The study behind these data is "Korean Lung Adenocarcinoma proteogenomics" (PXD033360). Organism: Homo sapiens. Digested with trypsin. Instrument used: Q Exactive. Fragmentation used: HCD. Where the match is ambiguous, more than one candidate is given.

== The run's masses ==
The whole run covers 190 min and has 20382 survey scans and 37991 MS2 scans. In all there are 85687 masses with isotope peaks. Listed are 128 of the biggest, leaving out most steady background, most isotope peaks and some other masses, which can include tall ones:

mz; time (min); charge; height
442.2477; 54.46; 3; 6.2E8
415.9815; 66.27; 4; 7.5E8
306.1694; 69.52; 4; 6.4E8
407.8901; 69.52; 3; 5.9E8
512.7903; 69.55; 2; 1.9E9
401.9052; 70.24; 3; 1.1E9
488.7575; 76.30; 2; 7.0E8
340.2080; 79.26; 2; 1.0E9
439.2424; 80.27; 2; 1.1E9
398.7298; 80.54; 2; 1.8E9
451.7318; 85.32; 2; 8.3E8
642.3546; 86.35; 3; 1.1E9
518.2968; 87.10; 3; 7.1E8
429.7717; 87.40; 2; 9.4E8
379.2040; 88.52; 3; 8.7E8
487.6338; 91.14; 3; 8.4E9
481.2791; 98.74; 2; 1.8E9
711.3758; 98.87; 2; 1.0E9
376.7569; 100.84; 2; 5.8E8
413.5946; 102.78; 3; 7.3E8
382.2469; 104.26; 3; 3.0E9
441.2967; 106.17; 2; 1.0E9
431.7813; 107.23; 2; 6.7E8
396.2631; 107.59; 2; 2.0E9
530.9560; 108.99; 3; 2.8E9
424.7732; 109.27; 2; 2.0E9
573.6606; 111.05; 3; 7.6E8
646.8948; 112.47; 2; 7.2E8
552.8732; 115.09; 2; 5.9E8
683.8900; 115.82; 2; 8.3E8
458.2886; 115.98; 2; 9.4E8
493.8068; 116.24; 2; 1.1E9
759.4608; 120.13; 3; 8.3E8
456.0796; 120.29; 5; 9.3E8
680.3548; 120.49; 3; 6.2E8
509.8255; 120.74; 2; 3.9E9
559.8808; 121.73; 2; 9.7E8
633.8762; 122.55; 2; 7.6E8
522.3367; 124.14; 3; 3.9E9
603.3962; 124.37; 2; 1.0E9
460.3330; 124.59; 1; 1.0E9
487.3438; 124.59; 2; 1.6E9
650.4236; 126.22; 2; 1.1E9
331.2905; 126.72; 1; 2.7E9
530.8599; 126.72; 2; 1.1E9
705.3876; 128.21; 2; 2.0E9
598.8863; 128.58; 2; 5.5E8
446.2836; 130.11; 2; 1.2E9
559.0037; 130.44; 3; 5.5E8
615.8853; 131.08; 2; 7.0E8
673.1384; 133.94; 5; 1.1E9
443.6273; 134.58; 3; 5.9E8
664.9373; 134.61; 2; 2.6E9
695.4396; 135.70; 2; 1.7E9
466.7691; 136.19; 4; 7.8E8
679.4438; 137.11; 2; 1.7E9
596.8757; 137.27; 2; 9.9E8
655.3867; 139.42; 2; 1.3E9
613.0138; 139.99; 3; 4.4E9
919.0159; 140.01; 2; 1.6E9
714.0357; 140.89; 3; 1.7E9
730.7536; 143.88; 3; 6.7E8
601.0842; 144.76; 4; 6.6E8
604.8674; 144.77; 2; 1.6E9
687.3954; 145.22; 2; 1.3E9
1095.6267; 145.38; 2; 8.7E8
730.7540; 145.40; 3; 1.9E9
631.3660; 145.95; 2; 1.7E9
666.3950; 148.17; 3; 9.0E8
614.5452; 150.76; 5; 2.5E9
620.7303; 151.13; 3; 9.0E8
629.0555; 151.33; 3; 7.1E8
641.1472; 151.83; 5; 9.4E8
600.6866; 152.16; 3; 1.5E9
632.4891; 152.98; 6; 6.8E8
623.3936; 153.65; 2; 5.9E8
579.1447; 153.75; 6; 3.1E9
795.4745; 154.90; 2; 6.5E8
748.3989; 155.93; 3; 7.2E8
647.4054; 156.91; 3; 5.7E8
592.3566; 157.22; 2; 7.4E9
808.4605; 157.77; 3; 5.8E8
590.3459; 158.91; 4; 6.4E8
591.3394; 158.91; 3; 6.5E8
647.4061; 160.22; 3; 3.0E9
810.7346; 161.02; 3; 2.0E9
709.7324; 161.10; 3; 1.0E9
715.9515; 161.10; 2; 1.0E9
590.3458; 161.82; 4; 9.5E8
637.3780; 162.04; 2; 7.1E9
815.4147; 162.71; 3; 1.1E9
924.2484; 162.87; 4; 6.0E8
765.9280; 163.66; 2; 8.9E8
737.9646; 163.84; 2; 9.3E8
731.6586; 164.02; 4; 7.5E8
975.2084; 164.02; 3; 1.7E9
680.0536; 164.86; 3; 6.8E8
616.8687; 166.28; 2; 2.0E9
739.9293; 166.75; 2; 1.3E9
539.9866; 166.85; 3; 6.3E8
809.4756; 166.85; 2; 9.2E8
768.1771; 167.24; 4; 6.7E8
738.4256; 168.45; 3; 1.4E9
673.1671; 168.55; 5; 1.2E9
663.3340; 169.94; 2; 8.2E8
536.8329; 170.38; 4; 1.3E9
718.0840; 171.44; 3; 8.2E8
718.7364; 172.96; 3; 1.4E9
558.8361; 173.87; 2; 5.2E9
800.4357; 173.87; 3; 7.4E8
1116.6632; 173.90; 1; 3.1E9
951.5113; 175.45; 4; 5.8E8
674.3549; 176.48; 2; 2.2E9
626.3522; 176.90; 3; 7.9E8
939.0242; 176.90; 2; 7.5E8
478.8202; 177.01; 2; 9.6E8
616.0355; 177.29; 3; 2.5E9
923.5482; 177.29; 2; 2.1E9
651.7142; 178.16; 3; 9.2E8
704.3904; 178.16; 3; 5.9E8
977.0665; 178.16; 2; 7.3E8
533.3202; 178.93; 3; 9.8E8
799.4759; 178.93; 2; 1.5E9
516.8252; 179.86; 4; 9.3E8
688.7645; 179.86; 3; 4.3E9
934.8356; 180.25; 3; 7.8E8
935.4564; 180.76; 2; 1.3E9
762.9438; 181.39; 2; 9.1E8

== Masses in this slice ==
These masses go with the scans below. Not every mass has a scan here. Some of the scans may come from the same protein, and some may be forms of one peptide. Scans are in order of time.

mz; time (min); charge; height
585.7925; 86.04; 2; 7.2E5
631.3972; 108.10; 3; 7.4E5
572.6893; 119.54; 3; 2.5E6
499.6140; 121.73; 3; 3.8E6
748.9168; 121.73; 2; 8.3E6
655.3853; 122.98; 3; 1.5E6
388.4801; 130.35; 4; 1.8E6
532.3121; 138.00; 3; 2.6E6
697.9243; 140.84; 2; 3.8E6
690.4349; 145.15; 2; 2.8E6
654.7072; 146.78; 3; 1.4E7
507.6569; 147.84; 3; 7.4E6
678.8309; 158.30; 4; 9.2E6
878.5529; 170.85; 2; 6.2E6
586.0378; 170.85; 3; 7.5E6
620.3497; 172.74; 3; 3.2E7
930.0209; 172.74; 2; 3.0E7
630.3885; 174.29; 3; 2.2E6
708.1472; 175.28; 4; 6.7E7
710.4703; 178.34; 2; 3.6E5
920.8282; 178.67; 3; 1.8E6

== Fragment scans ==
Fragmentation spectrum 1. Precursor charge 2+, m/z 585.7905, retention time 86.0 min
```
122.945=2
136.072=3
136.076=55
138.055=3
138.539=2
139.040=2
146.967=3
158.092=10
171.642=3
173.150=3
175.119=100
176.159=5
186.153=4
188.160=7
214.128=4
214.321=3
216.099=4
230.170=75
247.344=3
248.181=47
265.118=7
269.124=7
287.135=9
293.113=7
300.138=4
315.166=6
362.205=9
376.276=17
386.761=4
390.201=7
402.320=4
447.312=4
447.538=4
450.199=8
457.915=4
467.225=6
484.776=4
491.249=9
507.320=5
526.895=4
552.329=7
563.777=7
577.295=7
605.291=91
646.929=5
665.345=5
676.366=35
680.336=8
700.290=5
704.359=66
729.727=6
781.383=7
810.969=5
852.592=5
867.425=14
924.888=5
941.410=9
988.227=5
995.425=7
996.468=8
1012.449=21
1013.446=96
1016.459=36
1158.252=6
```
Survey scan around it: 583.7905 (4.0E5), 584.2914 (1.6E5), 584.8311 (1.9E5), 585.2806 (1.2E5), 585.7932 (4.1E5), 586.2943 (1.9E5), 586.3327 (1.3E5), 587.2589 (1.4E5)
Rank 1: (tmt)-C(cam)TNVYER (0.99)
Matched peaks: 175.119 [y1]; 605.291 [b3]; 230.170 [cleaved tag]; 704.359 [b4]; 136.076 [Y immonium]; 676.366 [a4]; 867.425 [b5]; 158.092 [y1-NH3]; 362.205 [a1]; 287.135 [y2-NH3]; 491.249 [b2]; 680.336 [y5]; 996.468 [b6]; 450.199 [y3-NH3]; 265.118 [internal YE-CO]; 293.113 [internal YE]; 390.201 [b1]; 781.383 [y6]; 577.295 [a3]; 315.166 [internal TNV]; 467.225 [y3]; 216.099 [internal TN]

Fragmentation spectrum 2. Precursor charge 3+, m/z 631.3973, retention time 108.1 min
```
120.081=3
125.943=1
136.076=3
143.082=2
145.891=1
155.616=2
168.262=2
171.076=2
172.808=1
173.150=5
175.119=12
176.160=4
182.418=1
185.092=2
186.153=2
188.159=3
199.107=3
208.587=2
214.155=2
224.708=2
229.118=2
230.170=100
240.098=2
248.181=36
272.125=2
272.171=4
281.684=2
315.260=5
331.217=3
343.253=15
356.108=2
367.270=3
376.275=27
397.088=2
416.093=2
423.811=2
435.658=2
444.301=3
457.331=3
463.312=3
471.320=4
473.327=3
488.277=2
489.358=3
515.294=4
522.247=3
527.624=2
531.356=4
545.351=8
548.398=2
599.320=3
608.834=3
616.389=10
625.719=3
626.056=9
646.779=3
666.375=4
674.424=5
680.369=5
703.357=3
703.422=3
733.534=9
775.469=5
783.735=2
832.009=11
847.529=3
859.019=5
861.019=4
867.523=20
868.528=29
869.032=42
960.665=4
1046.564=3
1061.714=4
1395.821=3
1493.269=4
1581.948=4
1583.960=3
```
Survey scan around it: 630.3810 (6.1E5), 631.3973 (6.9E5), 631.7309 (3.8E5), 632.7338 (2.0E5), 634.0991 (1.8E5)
Rank 1: (tmt)-LTTASQTNIK(tmt)K(tmt) (0.99)
Matched peaks: 230.170 [cleaved tag]; 376.275 [y1]; 343.253 [b1]; 616.389 [b4]; 733.534 [y2]; 545.351 [b3]; 775.469 [y10 2+]; 315.260 [a1]; 674.424 [y8 2+]; 1061.714 [y5]; 960.665 [y4]; 531.356 [y5 2+]; 367.270 [y2 2+]; 1046.564 [b8]; 703.422 [b5]; 625.719 [parent-NH3 3+]; 444.301 [b2]; 423.811 [y3 2+]

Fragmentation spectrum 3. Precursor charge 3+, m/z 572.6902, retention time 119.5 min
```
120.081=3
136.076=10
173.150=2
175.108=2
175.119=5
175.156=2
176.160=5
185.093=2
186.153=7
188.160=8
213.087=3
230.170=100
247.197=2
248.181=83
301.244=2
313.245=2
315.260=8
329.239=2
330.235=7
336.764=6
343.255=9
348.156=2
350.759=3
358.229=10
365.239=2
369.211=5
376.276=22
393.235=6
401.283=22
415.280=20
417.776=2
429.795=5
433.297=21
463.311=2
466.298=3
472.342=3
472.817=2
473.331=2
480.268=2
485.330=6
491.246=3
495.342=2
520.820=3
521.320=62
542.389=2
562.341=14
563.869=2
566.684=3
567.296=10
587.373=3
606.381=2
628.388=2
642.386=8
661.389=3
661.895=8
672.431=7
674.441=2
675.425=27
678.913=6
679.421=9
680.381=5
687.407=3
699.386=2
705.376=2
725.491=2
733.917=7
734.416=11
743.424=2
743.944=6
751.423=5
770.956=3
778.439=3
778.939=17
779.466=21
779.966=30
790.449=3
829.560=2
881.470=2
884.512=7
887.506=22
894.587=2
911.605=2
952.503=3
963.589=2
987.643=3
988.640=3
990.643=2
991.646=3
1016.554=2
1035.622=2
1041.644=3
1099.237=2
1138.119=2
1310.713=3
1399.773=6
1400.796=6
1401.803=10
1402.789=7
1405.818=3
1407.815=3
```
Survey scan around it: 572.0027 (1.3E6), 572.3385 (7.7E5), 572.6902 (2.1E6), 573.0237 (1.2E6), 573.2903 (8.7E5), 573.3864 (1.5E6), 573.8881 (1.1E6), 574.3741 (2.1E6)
Rank 1: (tmt)-LK(tmt)EPDIEGK(tmt) (0.99)
Matched peaks: 230.170 [cleaved tag]; 521.320 [b5 2+]; 675.425 [y4]; 887.506 [y6]; 376.276 [y1]; 433.297 [y2]; 415.280 [b3 2+]; 562.341 [y3]; 343.255 [b1]; 315.260 [a1]; 661.895 [b8-H2O 2+]; 642.386 [b7 2+]; 687.407 [y8 2+]; 1041.644 [b5]; 566.684 [parent-H2O 3+]; 350.759 [b2 2+]; 790.449 [y5]; 829.560 [b3]; 699.386 [internal K(tmt)EPD]; 1016.554 [y7]

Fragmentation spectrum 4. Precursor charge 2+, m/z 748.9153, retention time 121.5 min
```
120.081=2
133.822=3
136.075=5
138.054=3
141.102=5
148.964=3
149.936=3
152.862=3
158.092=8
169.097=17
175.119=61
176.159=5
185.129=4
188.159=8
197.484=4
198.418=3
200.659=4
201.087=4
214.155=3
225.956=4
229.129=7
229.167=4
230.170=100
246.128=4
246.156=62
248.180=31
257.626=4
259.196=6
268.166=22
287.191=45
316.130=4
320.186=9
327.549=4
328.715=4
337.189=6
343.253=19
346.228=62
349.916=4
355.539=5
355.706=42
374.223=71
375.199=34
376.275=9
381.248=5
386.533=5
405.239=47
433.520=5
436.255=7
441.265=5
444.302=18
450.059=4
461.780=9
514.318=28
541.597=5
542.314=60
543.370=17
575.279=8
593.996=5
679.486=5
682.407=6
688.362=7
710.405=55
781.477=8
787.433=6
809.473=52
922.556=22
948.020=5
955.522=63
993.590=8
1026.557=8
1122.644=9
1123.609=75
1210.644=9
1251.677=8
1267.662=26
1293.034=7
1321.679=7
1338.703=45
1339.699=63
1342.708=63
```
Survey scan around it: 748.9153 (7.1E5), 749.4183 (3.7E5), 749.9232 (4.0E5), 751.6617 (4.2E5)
Rank 1: (tmt)-GSPAPAVLAEEAR (0.99)
Matched peaks: 230.170 [cleaved tag]; 1123.609 [y11]; 374.223 [b2]; 955.522 [y9]; 246.156 [y2]; 346.228 [a2]; 175.119 [y1]; 542.314 [b4]; 710.405 [b6]; 809.473 [b7]; 287.191 [b1]; 375.199 [y3]; 514.318 [a4]; 268.166 [internal PAV]; 922.556 [b8]; 169.097 [internal PA]; 1210.644 [y12]; 1122.644 [b10]; 158.092 [y1-NH3]; 575.279 [y5]; 781.477 [a7]; 1251.677 [b11]; 1026.557 [y10]; 993.590 [b9]; 688.362 [y6]; 229.129 [y2-NH3]; 436.255 [internal PAPAV]; 787.433 [y7]; 682.407 [a6]; 259.196 [a1]; 337.189 [internal PAPA]; 381.248 [internal PAVL]; 141.102 [internal PA-CO]; 201.087 [internal AE]; 185.129 [internal LA]

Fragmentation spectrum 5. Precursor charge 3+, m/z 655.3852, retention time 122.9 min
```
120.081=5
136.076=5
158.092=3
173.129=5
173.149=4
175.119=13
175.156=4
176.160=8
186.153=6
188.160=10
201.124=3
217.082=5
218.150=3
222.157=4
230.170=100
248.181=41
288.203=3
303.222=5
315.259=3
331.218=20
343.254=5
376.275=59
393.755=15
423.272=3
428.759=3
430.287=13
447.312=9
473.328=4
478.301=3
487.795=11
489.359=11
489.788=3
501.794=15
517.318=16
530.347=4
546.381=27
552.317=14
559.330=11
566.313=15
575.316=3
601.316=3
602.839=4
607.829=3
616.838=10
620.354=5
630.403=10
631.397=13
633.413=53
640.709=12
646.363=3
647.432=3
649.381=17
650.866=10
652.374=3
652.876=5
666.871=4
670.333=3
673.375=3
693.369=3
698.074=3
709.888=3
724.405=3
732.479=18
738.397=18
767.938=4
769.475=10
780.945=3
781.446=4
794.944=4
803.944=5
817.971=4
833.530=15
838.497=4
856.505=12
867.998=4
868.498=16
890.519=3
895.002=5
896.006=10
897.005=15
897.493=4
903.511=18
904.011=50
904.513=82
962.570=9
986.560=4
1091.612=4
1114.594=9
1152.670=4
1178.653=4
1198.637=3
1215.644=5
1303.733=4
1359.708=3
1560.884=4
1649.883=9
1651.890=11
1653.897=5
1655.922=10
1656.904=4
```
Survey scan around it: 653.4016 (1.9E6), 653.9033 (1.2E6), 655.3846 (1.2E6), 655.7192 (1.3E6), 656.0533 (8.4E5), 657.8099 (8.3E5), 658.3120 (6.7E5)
Rank 1: (tmt)-TVSLRSEETVSGLK(tmt) (0.99)
Matched peaks: 230.170 [cleaved tag]; 376.275 [y1]; 633.413 [y4]; 546.381 [y3]; 331.218 [b1]; 738.397 [b12 2+]; 732.479 [y5]; 649.381 [parent-H2O 3+]; 517.318 [b3]; 501.794 [b7 2+]; 833.530 [y6]; 566.313 [b8 2+]; 393.755 [b5 2+]; 430.287 [b2]; 856.505 [b6-NH3]; 489.359 [y2]; 769.475 [b5-NH3]; 616.838 [b9 2+]; 630.403 [b4]; 962.570 [y7]; 1114.594 [b8-NH3]; 1215.644 [b9-NH3]; 303.222 [a1]; 767.938 [y12 2+]; 794.944 [b13 2+]; 1091.612 [y8]; 1178.653 [y9]; 709.888 [b11 2+]; 607.829 [b9-H2O 2+]; 428.759 [b6-NH3 2+]

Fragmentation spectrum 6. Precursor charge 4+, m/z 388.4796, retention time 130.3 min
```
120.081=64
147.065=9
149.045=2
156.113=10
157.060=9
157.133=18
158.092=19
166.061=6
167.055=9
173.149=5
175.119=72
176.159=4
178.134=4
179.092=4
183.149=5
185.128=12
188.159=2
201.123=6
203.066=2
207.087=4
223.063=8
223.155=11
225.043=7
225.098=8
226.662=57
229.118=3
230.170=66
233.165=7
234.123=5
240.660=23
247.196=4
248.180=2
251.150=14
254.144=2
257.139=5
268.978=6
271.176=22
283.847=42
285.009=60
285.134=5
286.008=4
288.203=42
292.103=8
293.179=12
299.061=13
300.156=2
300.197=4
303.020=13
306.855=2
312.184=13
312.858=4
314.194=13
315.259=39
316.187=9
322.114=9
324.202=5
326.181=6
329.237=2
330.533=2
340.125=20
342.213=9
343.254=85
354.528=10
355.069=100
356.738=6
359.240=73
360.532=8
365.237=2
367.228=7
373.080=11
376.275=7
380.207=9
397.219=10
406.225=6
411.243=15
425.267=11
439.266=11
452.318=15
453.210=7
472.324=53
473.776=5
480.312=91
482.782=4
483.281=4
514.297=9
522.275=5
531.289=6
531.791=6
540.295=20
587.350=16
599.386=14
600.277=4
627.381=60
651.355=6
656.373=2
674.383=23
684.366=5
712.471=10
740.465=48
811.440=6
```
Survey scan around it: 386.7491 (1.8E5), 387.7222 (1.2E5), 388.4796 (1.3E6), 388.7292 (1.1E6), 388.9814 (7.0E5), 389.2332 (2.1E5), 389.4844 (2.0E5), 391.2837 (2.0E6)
Rank 1: (tmt)-LHFLHSDLALR (0.99)
Matched peaks: 480.312 [b2]; 343.254 [b1]; 359.240 [y3]; 175.119 [y1]; 230.170 [cleaved tag]; 120.081 [F immonium]; 627.381 [b3]; 472.324 [y4]; 740.465 [b4]; 288.203 [y2]; 315.259 [a1]; 240.660 [b2 2+]; 674.383 [y6]; 271.176 [y2-NH3]; 540.295 [b7 2+]; 340.125 [internal HSD]; 158.092 [y1-NH3]; 157.133 [internal LA-CO]; 587.350 [y5]; 452.318 [a2]; 251.150 [internal LH]; 599.386 [a3]; 314.194 [b3 2+]; 185.128 [internal LA]; 293.179 [b5 3+]; 223.155 [internal LH-CO]; 439.266 [b5 2+]; 712.471 [a4]; 397.219 [y7-H2O 2+]; 342.213 [y3-NH3]; 322.114 [internal HSD-H2O]; 360.532 [b7 3+]; 225.098 [internal HS]; 453.210 [internal LHSD]; 531.791 [b7-H2O 2+ isotope]; 811.440 [y7]; 531.289 [b7-H2O 2+]; 406.225 [y7 2+]; 201.123 [internal DL-CO]; 257.139 [internal HF-CO]; 285.134 [internal HF]; 473.776 [b6-H2O 2+]; 483.281 [b6 2+ isotope]; 482.782 [b6 2+]; 207.087 [internal HS-H2O]; 229.118 [internal DL]; 656.373 [y6-H2O]; 300.156 [internal DLA]; 203.066 [internal SD]

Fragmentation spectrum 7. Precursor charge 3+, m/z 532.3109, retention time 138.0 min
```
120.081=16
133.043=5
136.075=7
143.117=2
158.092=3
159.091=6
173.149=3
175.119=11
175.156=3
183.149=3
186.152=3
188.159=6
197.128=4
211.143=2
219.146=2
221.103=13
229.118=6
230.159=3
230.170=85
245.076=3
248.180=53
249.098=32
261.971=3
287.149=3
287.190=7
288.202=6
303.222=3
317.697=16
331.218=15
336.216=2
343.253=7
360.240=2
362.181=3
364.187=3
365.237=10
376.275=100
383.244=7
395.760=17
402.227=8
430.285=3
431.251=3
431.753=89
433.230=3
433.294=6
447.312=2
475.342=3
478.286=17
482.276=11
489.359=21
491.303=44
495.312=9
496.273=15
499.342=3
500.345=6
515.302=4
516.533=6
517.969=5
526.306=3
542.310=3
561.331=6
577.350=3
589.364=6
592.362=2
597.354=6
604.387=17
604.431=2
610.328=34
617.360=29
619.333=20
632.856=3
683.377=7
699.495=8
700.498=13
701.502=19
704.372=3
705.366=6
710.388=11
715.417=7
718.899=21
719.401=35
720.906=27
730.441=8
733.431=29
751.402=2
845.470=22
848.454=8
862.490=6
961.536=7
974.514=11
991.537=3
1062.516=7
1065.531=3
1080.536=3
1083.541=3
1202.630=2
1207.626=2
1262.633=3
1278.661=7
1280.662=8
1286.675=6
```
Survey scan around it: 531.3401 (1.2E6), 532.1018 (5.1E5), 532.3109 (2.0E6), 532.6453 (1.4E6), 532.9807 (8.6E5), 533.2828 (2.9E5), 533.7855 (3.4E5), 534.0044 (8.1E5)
Rank 1: (tmt)-TFRLN(deam)EIDK(tmt) (0.99)
Matched peaks: 376.275 [y1]; 431.753 [b5 2+]; 230.170 [cleaved tag]; 491.303 [y2]; 610.328 [b8 2+]; 733.431 [y4]; 617.360 [b3-NH3]; 845.470 [b5-NH3]; 604.387 [y3]; 478.286 [b2]; 317.697 [b3 2+]; 120.081 [F immonium]; 496.273 [b6 2+]; 331.218 [b1]; 974.514 [b6-NH3]; 365.237 [b4-H2O 2+]; 730.441 [b4-NH3]; 848.454 [y5]; 961.536 [y6]; 715.417 [y4-H2O]; 229.118 [internal LN(deam)]; 862.490 [b5]; 991.537 [b6]; 526.306 [parent-H2O 3+]; 632.856 [y8 2+]; 245.076 [internal N(deam)E]; 303.222 [a1]; 1202.630 [b8-NH3]

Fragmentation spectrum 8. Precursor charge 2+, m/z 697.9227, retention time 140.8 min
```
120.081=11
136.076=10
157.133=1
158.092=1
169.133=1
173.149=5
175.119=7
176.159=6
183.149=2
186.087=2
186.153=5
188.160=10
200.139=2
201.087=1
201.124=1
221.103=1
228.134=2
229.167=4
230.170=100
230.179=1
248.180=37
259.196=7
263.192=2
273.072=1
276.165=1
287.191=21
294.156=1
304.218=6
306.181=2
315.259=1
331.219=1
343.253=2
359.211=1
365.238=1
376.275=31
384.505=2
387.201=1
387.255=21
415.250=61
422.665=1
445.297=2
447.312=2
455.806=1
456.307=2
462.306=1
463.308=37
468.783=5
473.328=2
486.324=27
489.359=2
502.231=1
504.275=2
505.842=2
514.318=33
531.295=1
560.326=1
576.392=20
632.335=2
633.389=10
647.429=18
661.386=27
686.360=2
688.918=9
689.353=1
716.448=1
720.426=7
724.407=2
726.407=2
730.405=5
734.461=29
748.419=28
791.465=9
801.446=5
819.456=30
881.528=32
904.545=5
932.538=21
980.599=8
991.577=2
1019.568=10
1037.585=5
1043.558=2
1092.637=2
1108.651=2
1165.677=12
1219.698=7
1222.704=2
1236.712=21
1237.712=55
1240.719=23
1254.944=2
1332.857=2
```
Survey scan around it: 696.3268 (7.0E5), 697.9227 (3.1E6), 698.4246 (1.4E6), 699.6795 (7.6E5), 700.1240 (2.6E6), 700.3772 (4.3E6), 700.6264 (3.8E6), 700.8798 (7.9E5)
Rank 1: (tmt)-GQVFSALSK(tmt) (0.99)
Matched peaks: 230.170 [cleaved tag]; 415.250 [b2]; 463.308 [y2]; 514.318 [b3]; 881.528 [y6]; 376.275 [y1]; 819.456 [b6]; 734.461 [y5]; 748.419 [b5]; 486.324 [a3]; 661.386 [b4]; 287.191 [b1]; 387.255 [a2]; 932.538 [b7]; 576.392 [y3]; 647.429 [y4]; 120.081 [F immonium]; 633.389 [a4]; 1019.568 [b8]; 688.918 [parent-H2O 2+]; 791.465 [a6]; 980.599 [y7]; 259.196 [a1]; 720.426 [a5]; 801.446 [b6-H2O]; 730.405 [b5-H2O]; 904.545 [a7]; 991.577 [a8]; 445.297 [y2-H2O]; 228.134 [internal QV]; 1108.651 [y8]; 200.139 [internal QV-CO]; 716.448 [y5-H2O]; 201.124 [internal LS]

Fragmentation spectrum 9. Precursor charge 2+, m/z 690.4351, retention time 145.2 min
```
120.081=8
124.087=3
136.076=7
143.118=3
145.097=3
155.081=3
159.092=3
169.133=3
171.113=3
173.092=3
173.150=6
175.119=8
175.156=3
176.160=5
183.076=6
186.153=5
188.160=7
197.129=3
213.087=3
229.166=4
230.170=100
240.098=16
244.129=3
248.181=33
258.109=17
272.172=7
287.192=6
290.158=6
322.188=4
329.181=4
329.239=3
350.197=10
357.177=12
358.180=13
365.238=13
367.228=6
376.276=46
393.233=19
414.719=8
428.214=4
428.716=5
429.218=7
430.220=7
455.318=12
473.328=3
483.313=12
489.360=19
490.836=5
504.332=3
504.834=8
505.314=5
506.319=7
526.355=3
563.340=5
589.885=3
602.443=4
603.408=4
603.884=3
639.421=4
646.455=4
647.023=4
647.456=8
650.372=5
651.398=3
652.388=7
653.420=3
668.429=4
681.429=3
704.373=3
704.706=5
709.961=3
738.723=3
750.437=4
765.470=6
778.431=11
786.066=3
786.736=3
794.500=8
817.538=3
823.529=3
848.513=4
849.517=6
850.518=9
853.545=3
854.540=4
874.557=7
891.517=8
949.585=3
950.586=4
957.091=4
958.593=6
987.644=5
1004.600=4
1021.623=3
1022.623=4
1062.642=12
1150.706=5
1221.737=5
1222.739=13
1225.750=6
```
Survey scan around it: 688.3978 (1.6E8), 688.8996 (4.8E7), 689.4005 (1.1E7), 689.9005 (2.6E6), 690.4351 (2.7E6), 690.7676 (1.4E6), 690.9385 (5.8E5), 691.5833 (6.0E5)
Rank 1: (tmt)-YLGSQILK(tmt) (0.85) or (tmt)-YLGSQLLK(tmt) (0.15)
The sequence fits with Ile and with Leu.
Matched peaks (top candidate): 230.170 [cleaved tag]; 376.276 [y1]; 393.233 [b1]; 489.360 [y2]; 365.238 [a1]; 778.431 [b5]; 891.517 [b6]; 874.557 [y6]; 506.319 [b2]; 136.076 [Y immonium]; 987.644 [y7]; 563.340 [b3]; 650.372 [b4]; 329.181 [internal SQI]; 1004.600 [b7]; 602.443 [y3]; 750.437 [a5]; 681.429 [parent-H2O 2+]; 817.538 [y5]

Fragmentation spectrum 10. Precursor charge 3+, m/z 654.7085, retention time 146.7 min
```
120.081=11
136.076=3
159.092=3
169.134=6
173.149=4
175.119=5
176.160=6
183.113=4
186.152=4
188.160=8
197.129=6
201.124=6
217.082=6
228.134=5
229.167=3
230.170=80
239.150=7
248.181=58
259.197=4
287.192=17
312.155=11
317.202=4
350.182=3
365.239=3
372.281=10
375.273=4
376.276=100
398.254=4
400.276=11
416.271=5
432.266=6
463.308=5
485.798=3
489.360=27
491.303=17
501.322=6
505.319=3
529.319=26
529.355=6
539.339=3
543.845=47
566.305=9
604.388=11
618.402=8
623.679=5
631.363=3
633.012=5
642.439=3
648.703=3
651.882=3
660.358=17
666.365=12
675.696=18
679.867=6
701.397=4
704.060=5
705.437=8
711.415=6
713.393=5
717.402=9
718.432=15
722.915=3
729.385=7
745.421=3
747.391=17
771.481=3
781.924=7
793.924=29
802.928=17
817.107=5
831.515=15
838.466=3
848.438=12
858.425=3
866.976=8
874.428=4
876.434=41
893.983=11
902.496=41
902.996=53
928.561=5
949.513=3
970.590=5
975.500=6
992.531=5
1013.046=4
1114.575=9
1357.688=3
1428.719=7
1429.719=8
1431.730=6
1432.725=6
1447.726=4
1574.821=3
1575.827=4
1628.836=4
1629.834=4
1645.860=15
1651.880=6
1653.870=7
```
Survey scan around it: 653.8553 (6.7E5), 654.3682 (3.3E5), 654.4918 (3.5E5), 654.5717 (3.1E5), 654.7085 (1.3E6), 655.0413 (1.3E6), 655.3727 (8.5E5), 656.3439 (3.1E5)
Rank 1: (tmt)-GIEMSEVRLNLDK(tmt) (0.99)
Matched peaks: 376.276 [y1]; 230.170 [cleaved tag]; 543.845 [y7 2+]; 876.434 [b6]; 793.924 [b12 2+]; 529.319 [b3]; 287.192 [b1]; 491.303 [y2]; 660.358 [b4]; 747.391 [b5]; 831.515 [y5]; 718.432 [y4]; 848.438 [a6]; 604.388 [y3]; 400.276 [b2]; 372.281 [a2]; 717.402 [y10 2+]; 1114.575 [b8-NH3]; 566.305 [b8 2+]; 729.385 [b5-H2O]; 781.924 [y11 2+]; 217.082 [internal SE]; 679.867 [b10 2+]; 975.500 [b7]; 501.322 [a3]; 970.590 [y6-NH3]; 228.134 [internal LN]; 259.197 [a1]; 701.397 [y4-NH3]; 651.882 [y9 2+]; 485.798 [y6-NH3 2+]; 858.425 [b6-H2O]; 648.703 [parent-H2O 3+]; 838.466 [y12 2+]

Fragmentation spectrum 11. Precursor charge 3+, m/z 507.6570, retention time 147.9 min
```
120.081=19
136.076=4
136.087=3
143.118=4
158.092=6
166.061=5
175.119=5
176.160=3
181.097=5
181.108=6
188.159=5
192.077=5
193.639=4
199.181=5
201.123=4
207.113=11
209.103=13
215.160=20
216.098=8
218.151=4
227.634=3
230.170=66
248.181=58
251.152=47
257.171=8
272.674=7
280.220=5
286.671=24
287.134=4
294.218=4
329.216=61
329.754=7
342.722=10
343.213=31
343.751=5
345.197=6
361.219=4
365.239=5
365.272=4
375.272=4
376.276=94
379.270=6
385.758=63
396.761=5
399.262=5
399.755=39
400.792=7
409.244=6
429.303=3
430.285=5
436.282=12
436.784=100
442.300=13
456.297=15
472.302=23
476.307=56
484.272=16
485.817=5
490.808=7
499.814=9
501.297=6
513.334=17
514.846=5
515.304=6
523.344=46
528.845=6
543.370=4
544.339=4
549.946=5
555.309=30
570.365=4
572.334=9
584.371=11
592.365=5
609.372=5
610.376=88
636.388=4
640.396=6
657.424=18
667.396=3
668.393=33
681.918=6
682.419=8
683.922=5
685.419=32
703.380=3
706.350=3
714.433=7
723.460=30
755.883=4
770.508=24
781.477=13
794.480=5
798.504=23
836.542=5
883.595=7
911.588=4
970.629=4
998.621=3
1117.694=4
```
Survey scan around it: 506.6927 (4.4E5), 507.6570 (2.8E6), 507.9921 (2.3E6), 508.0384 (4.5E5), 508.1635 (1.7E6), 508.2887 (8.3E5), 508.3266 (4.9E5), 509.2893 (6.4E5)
Rank 1: (tmt)-RDALLLSFK(tmt) (0.99)
Matched peaks: 376.276 [y1]; 610.376 [y3]; 230.170 [cleaved tag]; 251.152 [b2 2+]; 523.344 [y2]; 399.755 [b5 2+]; 668.393 [b4-NH3]; 685.419 [b4]; 343.213 [b4 2+]; 723.460 [y4]; 555.309 [b3-NH3]; 286.671 [b3 2+]; 770.508 [a5]; 798.504 [b5]; 120.081 [F immonium]; 657.424 [a4]; 484.272 [b2-NH3]; 456.297 [b6 2+]; 781.477 [b5-NH3]; 499.814 [b7 2+]; 572.334 [b3]; 490.808 [b7-H2O 2+]; 883.595 [a6]; 501.297 [b2]; 592.365 [y3-H2O]; 836.542 [y5]; 193.639 [b1 2+]; 911.588 [b6]; 201.123 [internal LS]; 544.339 [a3]; 970.629 [a7]; 998.621 [b7]

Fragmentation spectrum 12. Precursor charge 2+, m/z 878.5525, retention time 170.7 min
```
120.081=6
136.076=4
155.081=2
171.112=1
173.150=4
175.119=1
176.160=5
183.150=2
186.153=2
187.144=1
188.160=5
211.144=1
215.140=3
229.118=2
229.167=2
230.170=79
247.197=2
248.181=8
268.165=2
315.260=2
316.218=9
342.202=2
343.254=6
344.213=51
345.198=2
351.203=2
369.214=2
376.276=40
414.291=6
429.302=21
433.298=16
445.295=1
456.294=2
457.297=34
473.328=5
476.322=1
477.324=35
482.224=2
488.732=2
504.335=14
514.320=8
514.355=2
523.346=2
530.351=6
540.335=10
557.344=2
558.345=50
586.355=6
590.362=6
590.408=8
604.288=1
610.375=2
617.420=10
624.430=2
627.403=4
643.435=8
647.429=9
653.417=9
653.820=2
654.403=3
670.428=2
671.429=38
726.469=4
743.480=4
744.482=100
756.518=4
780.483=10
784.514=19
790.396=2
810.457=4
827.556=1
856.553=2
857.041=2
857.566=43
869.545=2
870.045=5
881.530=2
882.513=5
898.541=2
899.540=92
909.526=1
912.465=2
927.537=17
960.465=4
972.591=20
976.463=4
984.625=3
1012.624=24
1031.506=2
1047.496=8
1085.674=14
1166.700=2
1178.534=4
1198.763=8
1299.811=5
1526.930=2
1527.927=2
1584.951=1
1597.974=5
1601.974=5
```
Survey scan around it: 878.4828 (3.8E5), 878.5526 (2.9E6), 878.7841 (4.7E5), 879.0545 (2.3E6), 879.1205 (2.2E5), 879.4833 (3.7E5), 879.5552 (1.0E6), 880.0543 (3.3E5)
Rank 1: (tmt)-NLTLIDLPGITK(tmt) (0.99)
Matched peaks: 744.482 [y5]; 899.540 [b6]; 230.170 [cleaved tag]; 344.213 [b1]; 558.345 [b3]; 857.566 [y6]; 376.276 [y1]; 671.429 [b4]; 477.324 [y2]; 457.297 [b2]; 1012.624 [b7]; 429.302 [a2]; 972.591 [y7]; 784.514 [b5]; 1085.674 [y8]; 540.335 [b3-H2O]; 316.218 [a1]; 653.417 [b4-H2O]; 647.429 [y4]; 643.435 [a4]; 590.408 [y3]; 1198.763 [y9]; 530.351 [a3]; 870.045 [parent-NH3 2+]; 1299.811 [y10]; 882.513 [b6-NH3]; 756.518 [a5]; 726.469 [y5-H2O]; 654.403 [b4-NH3]; 984.625 [a7]; 215.140 [internal LT]; 155.081 [internal PG]; 881.530 [b6-H2O]; 1166.700 [b9]; 342.202 [internal LID]; 268.165 [internal LPG]; 369.214 [internal PGIT]; 229.118 [internal ID]; 869.545 [parent-H2O 2+]; 183.150 [internal LP-CO]; 211.144 [internal LP]; 187.144 [internal LT-CO]; 171.112 [internal GI]

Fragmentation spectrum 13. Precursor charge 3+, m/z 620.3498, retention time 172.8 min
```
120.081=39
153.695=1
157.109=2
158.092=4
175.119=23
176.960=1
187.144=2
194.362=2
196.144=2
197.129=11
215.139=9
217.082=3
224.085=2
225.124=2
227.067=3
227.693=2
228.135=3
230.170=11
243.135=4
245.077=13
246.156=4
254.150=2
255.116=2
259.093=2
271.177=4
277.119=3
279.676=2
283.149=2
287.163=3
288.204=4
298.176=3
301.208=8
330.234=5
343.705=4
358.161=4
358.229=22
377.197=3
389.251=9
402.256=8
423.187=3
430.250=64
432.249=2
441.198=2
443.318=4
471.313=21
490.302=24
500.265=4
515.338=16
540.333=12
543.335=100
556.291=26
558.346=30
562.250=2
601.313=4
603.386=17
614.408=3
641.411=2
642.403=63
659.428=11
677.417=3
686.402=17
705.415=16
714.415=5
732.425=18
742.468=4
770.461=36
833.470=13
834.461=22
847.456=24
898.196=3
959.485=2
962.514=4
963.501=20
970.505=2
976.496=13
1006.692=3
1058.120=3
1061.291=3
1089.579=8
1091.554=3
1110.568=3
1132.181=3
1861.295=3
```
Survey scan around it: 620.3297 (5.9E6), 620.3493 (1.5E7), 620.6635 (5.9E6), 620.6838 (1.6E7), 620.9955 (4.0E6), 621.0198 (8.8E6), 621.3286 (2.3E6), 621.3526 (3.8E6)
Rank 1: (tmt)-AELVQLEDEITTLR (0.99)
Matched peaks: 543.335 [b3]; 430.250 [b2]; 642.403 [b4]; 770.461 [b5]; 847.456 [y7]; 490.302 [y4]; 175.119 [y1]; 732.425 [y6]; 603.386 [y5]; 515.338 [a3]; 976.496 [y8]; 245.077 [internal ED]; 197.129 [internal IT-H2O]; 230.170 [cleaved tag]; 215.139 [internal IT]; 389.251 [y3]; 301.208 [b1]; 402.256 [a2]; 1089.579 [y9]; 714.415 [y6-H2O]; 742.468 [a5]; 288.204 [y2]; 271.177 [y2-NH3]; 243.135 [internal EL]; 358.161 [internal LED]; 158.092 [y1-NH3]; 614.408 [a4]; 228.135 [internal VQ]; 217.082 [internal ED-CO]; 227.067 [internal ED-H2O]; 225.124 [internal EL-H2O]; 187.144 [internal IT-CO]; 157.109 [y1-H2O]

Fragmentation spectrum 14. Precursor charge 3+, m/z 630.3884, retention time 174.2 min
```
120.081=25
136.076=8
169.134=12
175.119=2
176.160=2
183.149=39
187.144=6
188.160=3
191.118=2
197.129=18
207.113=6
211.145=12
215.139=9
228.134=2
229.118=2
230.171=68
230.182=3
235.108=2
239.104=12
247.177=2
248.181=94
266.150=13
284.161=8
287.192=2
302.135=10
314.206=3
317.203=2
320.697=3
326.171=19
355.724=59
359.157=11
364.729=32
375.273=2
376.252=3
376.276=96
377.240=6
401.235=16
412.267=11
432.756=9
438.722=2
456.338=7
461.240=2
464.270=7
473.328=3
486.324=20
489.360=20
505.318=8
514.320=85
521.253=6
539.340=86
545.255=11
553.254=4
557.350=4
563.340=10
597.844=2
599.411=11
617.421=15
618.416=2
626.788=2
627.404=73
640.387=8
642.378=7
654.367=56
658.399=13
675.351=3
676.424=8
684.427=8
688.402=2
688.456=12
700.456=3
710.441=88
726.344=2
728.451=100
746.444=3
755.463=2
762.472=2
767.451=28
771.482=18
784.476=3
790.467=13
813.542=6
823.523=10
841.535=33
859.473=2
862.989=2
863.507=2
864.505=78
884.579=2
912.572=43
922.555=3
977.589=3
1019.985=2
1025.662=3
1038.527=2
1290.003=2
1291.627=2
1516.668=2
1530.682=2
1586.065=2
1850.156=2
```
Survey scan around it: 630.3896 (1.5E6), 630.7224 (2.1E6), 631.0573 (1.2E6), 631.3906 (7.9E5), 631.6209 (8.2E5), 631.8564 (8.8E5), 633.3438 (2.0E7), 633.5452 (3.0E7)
Rank 1: (tmt)-GGGLITLALPLDYK(tmt) (0.99)
Matched peaks: 728.451 [b6]; 376.276 [y1]; 710.441 [b6-H2O]; 539.340 [y2]; 514.320 [b4]; 864.505 [y5]; 627.404 [b5]; 230.171 [cleaved tag]; 654.367 [y3]; 912.572 [b8]; 183.149 [internal LP-CO]; 841.535 [b7]; 767.451 [y4]; 486.324 [a4]; 326.171 [internal PLD]; 197.129 [internal IT-H2O]; 401.235 [b3]; 211.145 [internal LP]; 599.411 [a5]; 823.523 [b7-H2O]; 215.139 [internal IT]; 432.756 [y5 2+]; 136.076 [Y immonium]; 813.542 [a7]; 187.144 [internal IT-CO]; 700.456 [a6]; 977.589 [y6]; 1025.662 [b9]; 228.134 [internal GGL]; 884.579 [a8]; 229.118 [internal LD]; 287.192 [b1]

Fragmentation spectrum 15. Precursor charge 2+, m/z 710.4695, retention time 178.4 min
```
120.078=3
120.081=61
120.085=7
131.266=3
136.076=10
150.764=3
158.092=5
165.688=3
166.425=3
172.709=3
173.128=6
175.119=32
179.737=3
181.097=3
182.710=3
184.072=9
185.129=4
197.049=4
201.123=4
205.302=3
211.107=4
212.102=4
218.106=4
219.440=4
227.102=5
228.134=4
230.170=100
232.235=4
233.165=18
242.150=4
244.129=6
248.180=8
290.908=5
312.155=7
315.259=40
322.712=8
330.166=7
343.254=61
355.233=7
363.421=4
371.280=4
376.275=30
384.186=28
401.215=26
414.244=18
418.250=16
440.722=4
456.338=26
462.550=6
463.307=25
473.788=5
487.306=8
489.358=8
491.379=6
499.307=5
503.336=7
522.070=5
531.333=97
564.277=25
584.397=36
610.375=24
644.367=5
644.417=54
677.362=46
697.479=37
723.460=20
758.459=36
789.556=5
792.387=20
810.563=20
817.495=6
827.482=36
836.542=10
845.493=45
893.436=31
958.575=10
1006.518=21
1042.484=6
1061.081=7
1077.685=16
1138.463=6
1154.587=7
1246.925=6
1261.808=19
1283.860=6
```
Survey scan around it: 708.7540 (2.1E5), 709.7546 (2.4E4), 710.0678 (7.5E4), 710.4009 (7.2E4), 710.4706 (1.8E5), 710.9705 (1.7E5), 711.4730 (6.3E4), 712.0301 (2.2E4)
Rank 1: (tmt)-ILQLIFSK(tmt) (0.99)
Matched peaks: 230.170 [cleaved tag]; 120.081 [F immonium]; 343.254 [b1]; 315.259 [a1]; 697.479 [b4]; 584.397 [b3]; 376.275 [y1]; 456.338 [b2]; 463.307 [y2]; 610.375 [y3]; 810.563 [b5]; 723.460 [y4]; 1077.685 [y7]; 836.542 [y5]; 355.233 [internal LQL]

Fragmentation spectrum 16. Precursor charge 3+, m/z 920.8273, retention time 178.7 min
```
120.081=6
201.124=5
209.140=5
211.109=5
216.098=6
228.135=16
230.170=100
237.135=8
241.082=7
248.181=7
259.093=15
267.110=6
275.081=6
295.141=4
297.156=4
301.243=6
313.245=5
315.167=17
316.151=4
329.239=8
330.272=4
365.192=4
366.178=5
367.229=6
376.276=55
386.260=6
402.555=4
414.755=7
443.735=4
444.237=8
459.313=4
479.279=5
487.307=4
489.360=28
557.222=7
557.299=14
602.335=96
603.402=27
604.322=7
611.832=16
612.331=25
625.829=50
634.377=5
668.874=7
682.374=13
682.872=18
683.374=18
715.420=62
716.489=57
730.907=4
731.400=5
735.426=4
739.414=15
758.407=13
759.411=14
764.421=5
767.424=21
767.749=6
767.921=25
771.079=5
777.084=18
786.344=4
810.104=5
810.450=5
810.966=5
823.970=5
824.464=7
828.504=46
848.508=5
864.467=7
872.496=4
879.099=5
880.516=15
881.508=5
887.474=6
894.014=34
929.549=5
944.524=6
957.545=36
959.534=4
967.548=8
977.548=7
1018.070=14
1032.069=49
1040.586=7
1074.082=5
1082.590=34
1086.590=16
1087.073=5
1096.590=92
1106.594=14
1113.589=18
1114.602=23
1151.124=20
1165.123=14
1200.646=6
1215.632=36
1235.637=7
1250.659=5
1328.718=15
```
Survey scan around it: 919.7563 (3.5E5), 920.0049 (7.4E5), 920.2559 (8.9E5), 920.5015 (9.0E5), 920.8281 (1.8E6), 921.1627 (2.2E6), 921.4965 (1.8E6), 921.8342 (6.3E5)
Rank 1: (tmt)-VGTDLLEEEITK(tmt)FEEHVQSV (0.99)
Matched peaks: 230.170 [cleaved tag]; 602.335 [b4]; 1096.590 [b15 2+]; 715.420 [b5]; 1032.069 [b14 2+]; 828.504 [b6]; 957.545 [b7]; 1215.632 [b9]; 894.014 [b12 2+]; 315.167 [y3-H2O]; 1086.590 [b8]; 1328.718 [b10]; 1165.123 [b16 2+]; 329.239 [b1]; 967.548 [b13 2+]; 120.081 [F immonium]; 386.260 [b2]; 301.243 [a1]; 366.178 [internal EHV]; 764.421 [y11-H2O 2+]; 929.549 [a7]; 634.377 [internal K(tmt)FE]; 365.192 [internal HVQ]; 735.426 [internal TK(tmt)FE]; 459.313 [a3]; 316.151 [y3-NH3]; 487.307 [b3]

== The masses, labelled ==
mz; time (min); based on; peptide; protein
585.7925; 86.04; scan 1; (tmt)-C(cam)TNVYER; NBEAL1
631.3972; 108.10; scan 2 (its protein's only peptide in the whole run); (tmt)-LTTASQTNIK(tmt)K(tmt); NOL7 (rests on one peptide)
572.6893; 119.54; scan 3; (tmt)-LK(tmt)EPDIEGK(tmt); LMTK2
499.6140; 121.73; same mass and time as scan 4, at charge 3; (tmt)-GSPAPAVLAEEAR; NDUFV3
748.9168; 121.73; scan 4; (tmt)-GSPAPAVLAEEAR; NDUFV3
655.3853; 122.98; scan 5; (tmt)-TVSLRSEETVSGLK(tmt); CPSF1
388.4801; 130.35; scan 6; (tmt)-LHFLHSDLALR; LMTK2
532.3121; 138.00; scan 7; (tmt)-TFRLN(deam)EIDK(tmt); NDUFV3
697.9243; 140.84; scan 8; (tmt)-GQVFSALSK(tmt); NBEAL1
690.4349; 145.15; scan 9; (tmt)-YLGSQILK(tmt); NBEAL1 (or a close relative)
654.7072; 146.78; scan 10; (tmt)-GIEMSEVRLNLDK(tmt); DLD
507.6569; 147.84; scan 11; (tmt)-RDALLLSFK(tmt); CPSF1
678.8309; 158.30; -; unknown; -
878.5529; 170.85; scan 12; (tmt)-NLTLIDLPGITK(tmt); DNM2 (or a close relative)
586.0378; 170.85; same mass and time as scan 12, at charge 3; (tmt)-NLTLIDLPGITK(tmt); DNM2 (or a close relative)
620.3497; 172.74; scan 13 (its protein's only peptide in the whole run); (tmt)-AELVQLEDEITTLR; TPD52L1 (rests on one peptide)
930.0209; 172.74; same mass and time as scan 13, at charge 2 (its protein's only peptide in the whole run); (tmt)-AELVQLEDEITTLR; TPD52L1 (rests on one peptide)
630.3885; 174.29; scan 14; (tmt)-GGGLITLALPLDYK(tmt); CELSR1
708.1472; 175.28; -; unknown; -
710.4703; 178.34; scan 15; (tmt)-ILQLIFSK(tmt); DNM2
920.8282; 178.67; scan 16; (tmt)-VGTDLLEEEITK(tmt)FEEHVQSV; EEF1D

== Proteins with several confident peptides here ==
- Scans 1, 8 and 9: 3 peptides of Neurobeachin-like protein 1 (NBEAL1, Q6ZS30). These scans cover residues 1167-1173, 1468-1476 and 2580-2587 of its 2694 residues. 1 of the peptides could also come from a close relative.
- Scans 3 and 6: 2 peptides of Serine/threonine-protein kinase LMTK2 (LMTK2, Q8IWU2). These scans cover residues 259-269 and 1256-1264 of its 1503 residues.
- Scans 4 and 7: 2 peptides of Isoform 2 of NADH dehydrogenase [ubiquinone] flavoprotein 3, mitochondrial (NDUFV3, P56181-2). These scans cover residues 271-279 and 305-317 of its 473 residues.
- Scans 5 and 11: 2 peptides of Cleavage and polyadenylation specificity factor subunit 1 (CPSF1, Q10570). These scans cover residues 91-99 and 1105-1118 of its 1443 residues.
- Scans 12 and 15: 2 peptides of Dynamin-2 (DNM2, P50570). These scans cover residues 70-77 and 131-142 of its 870 residues. 1 of the peptides could also come from a close relative.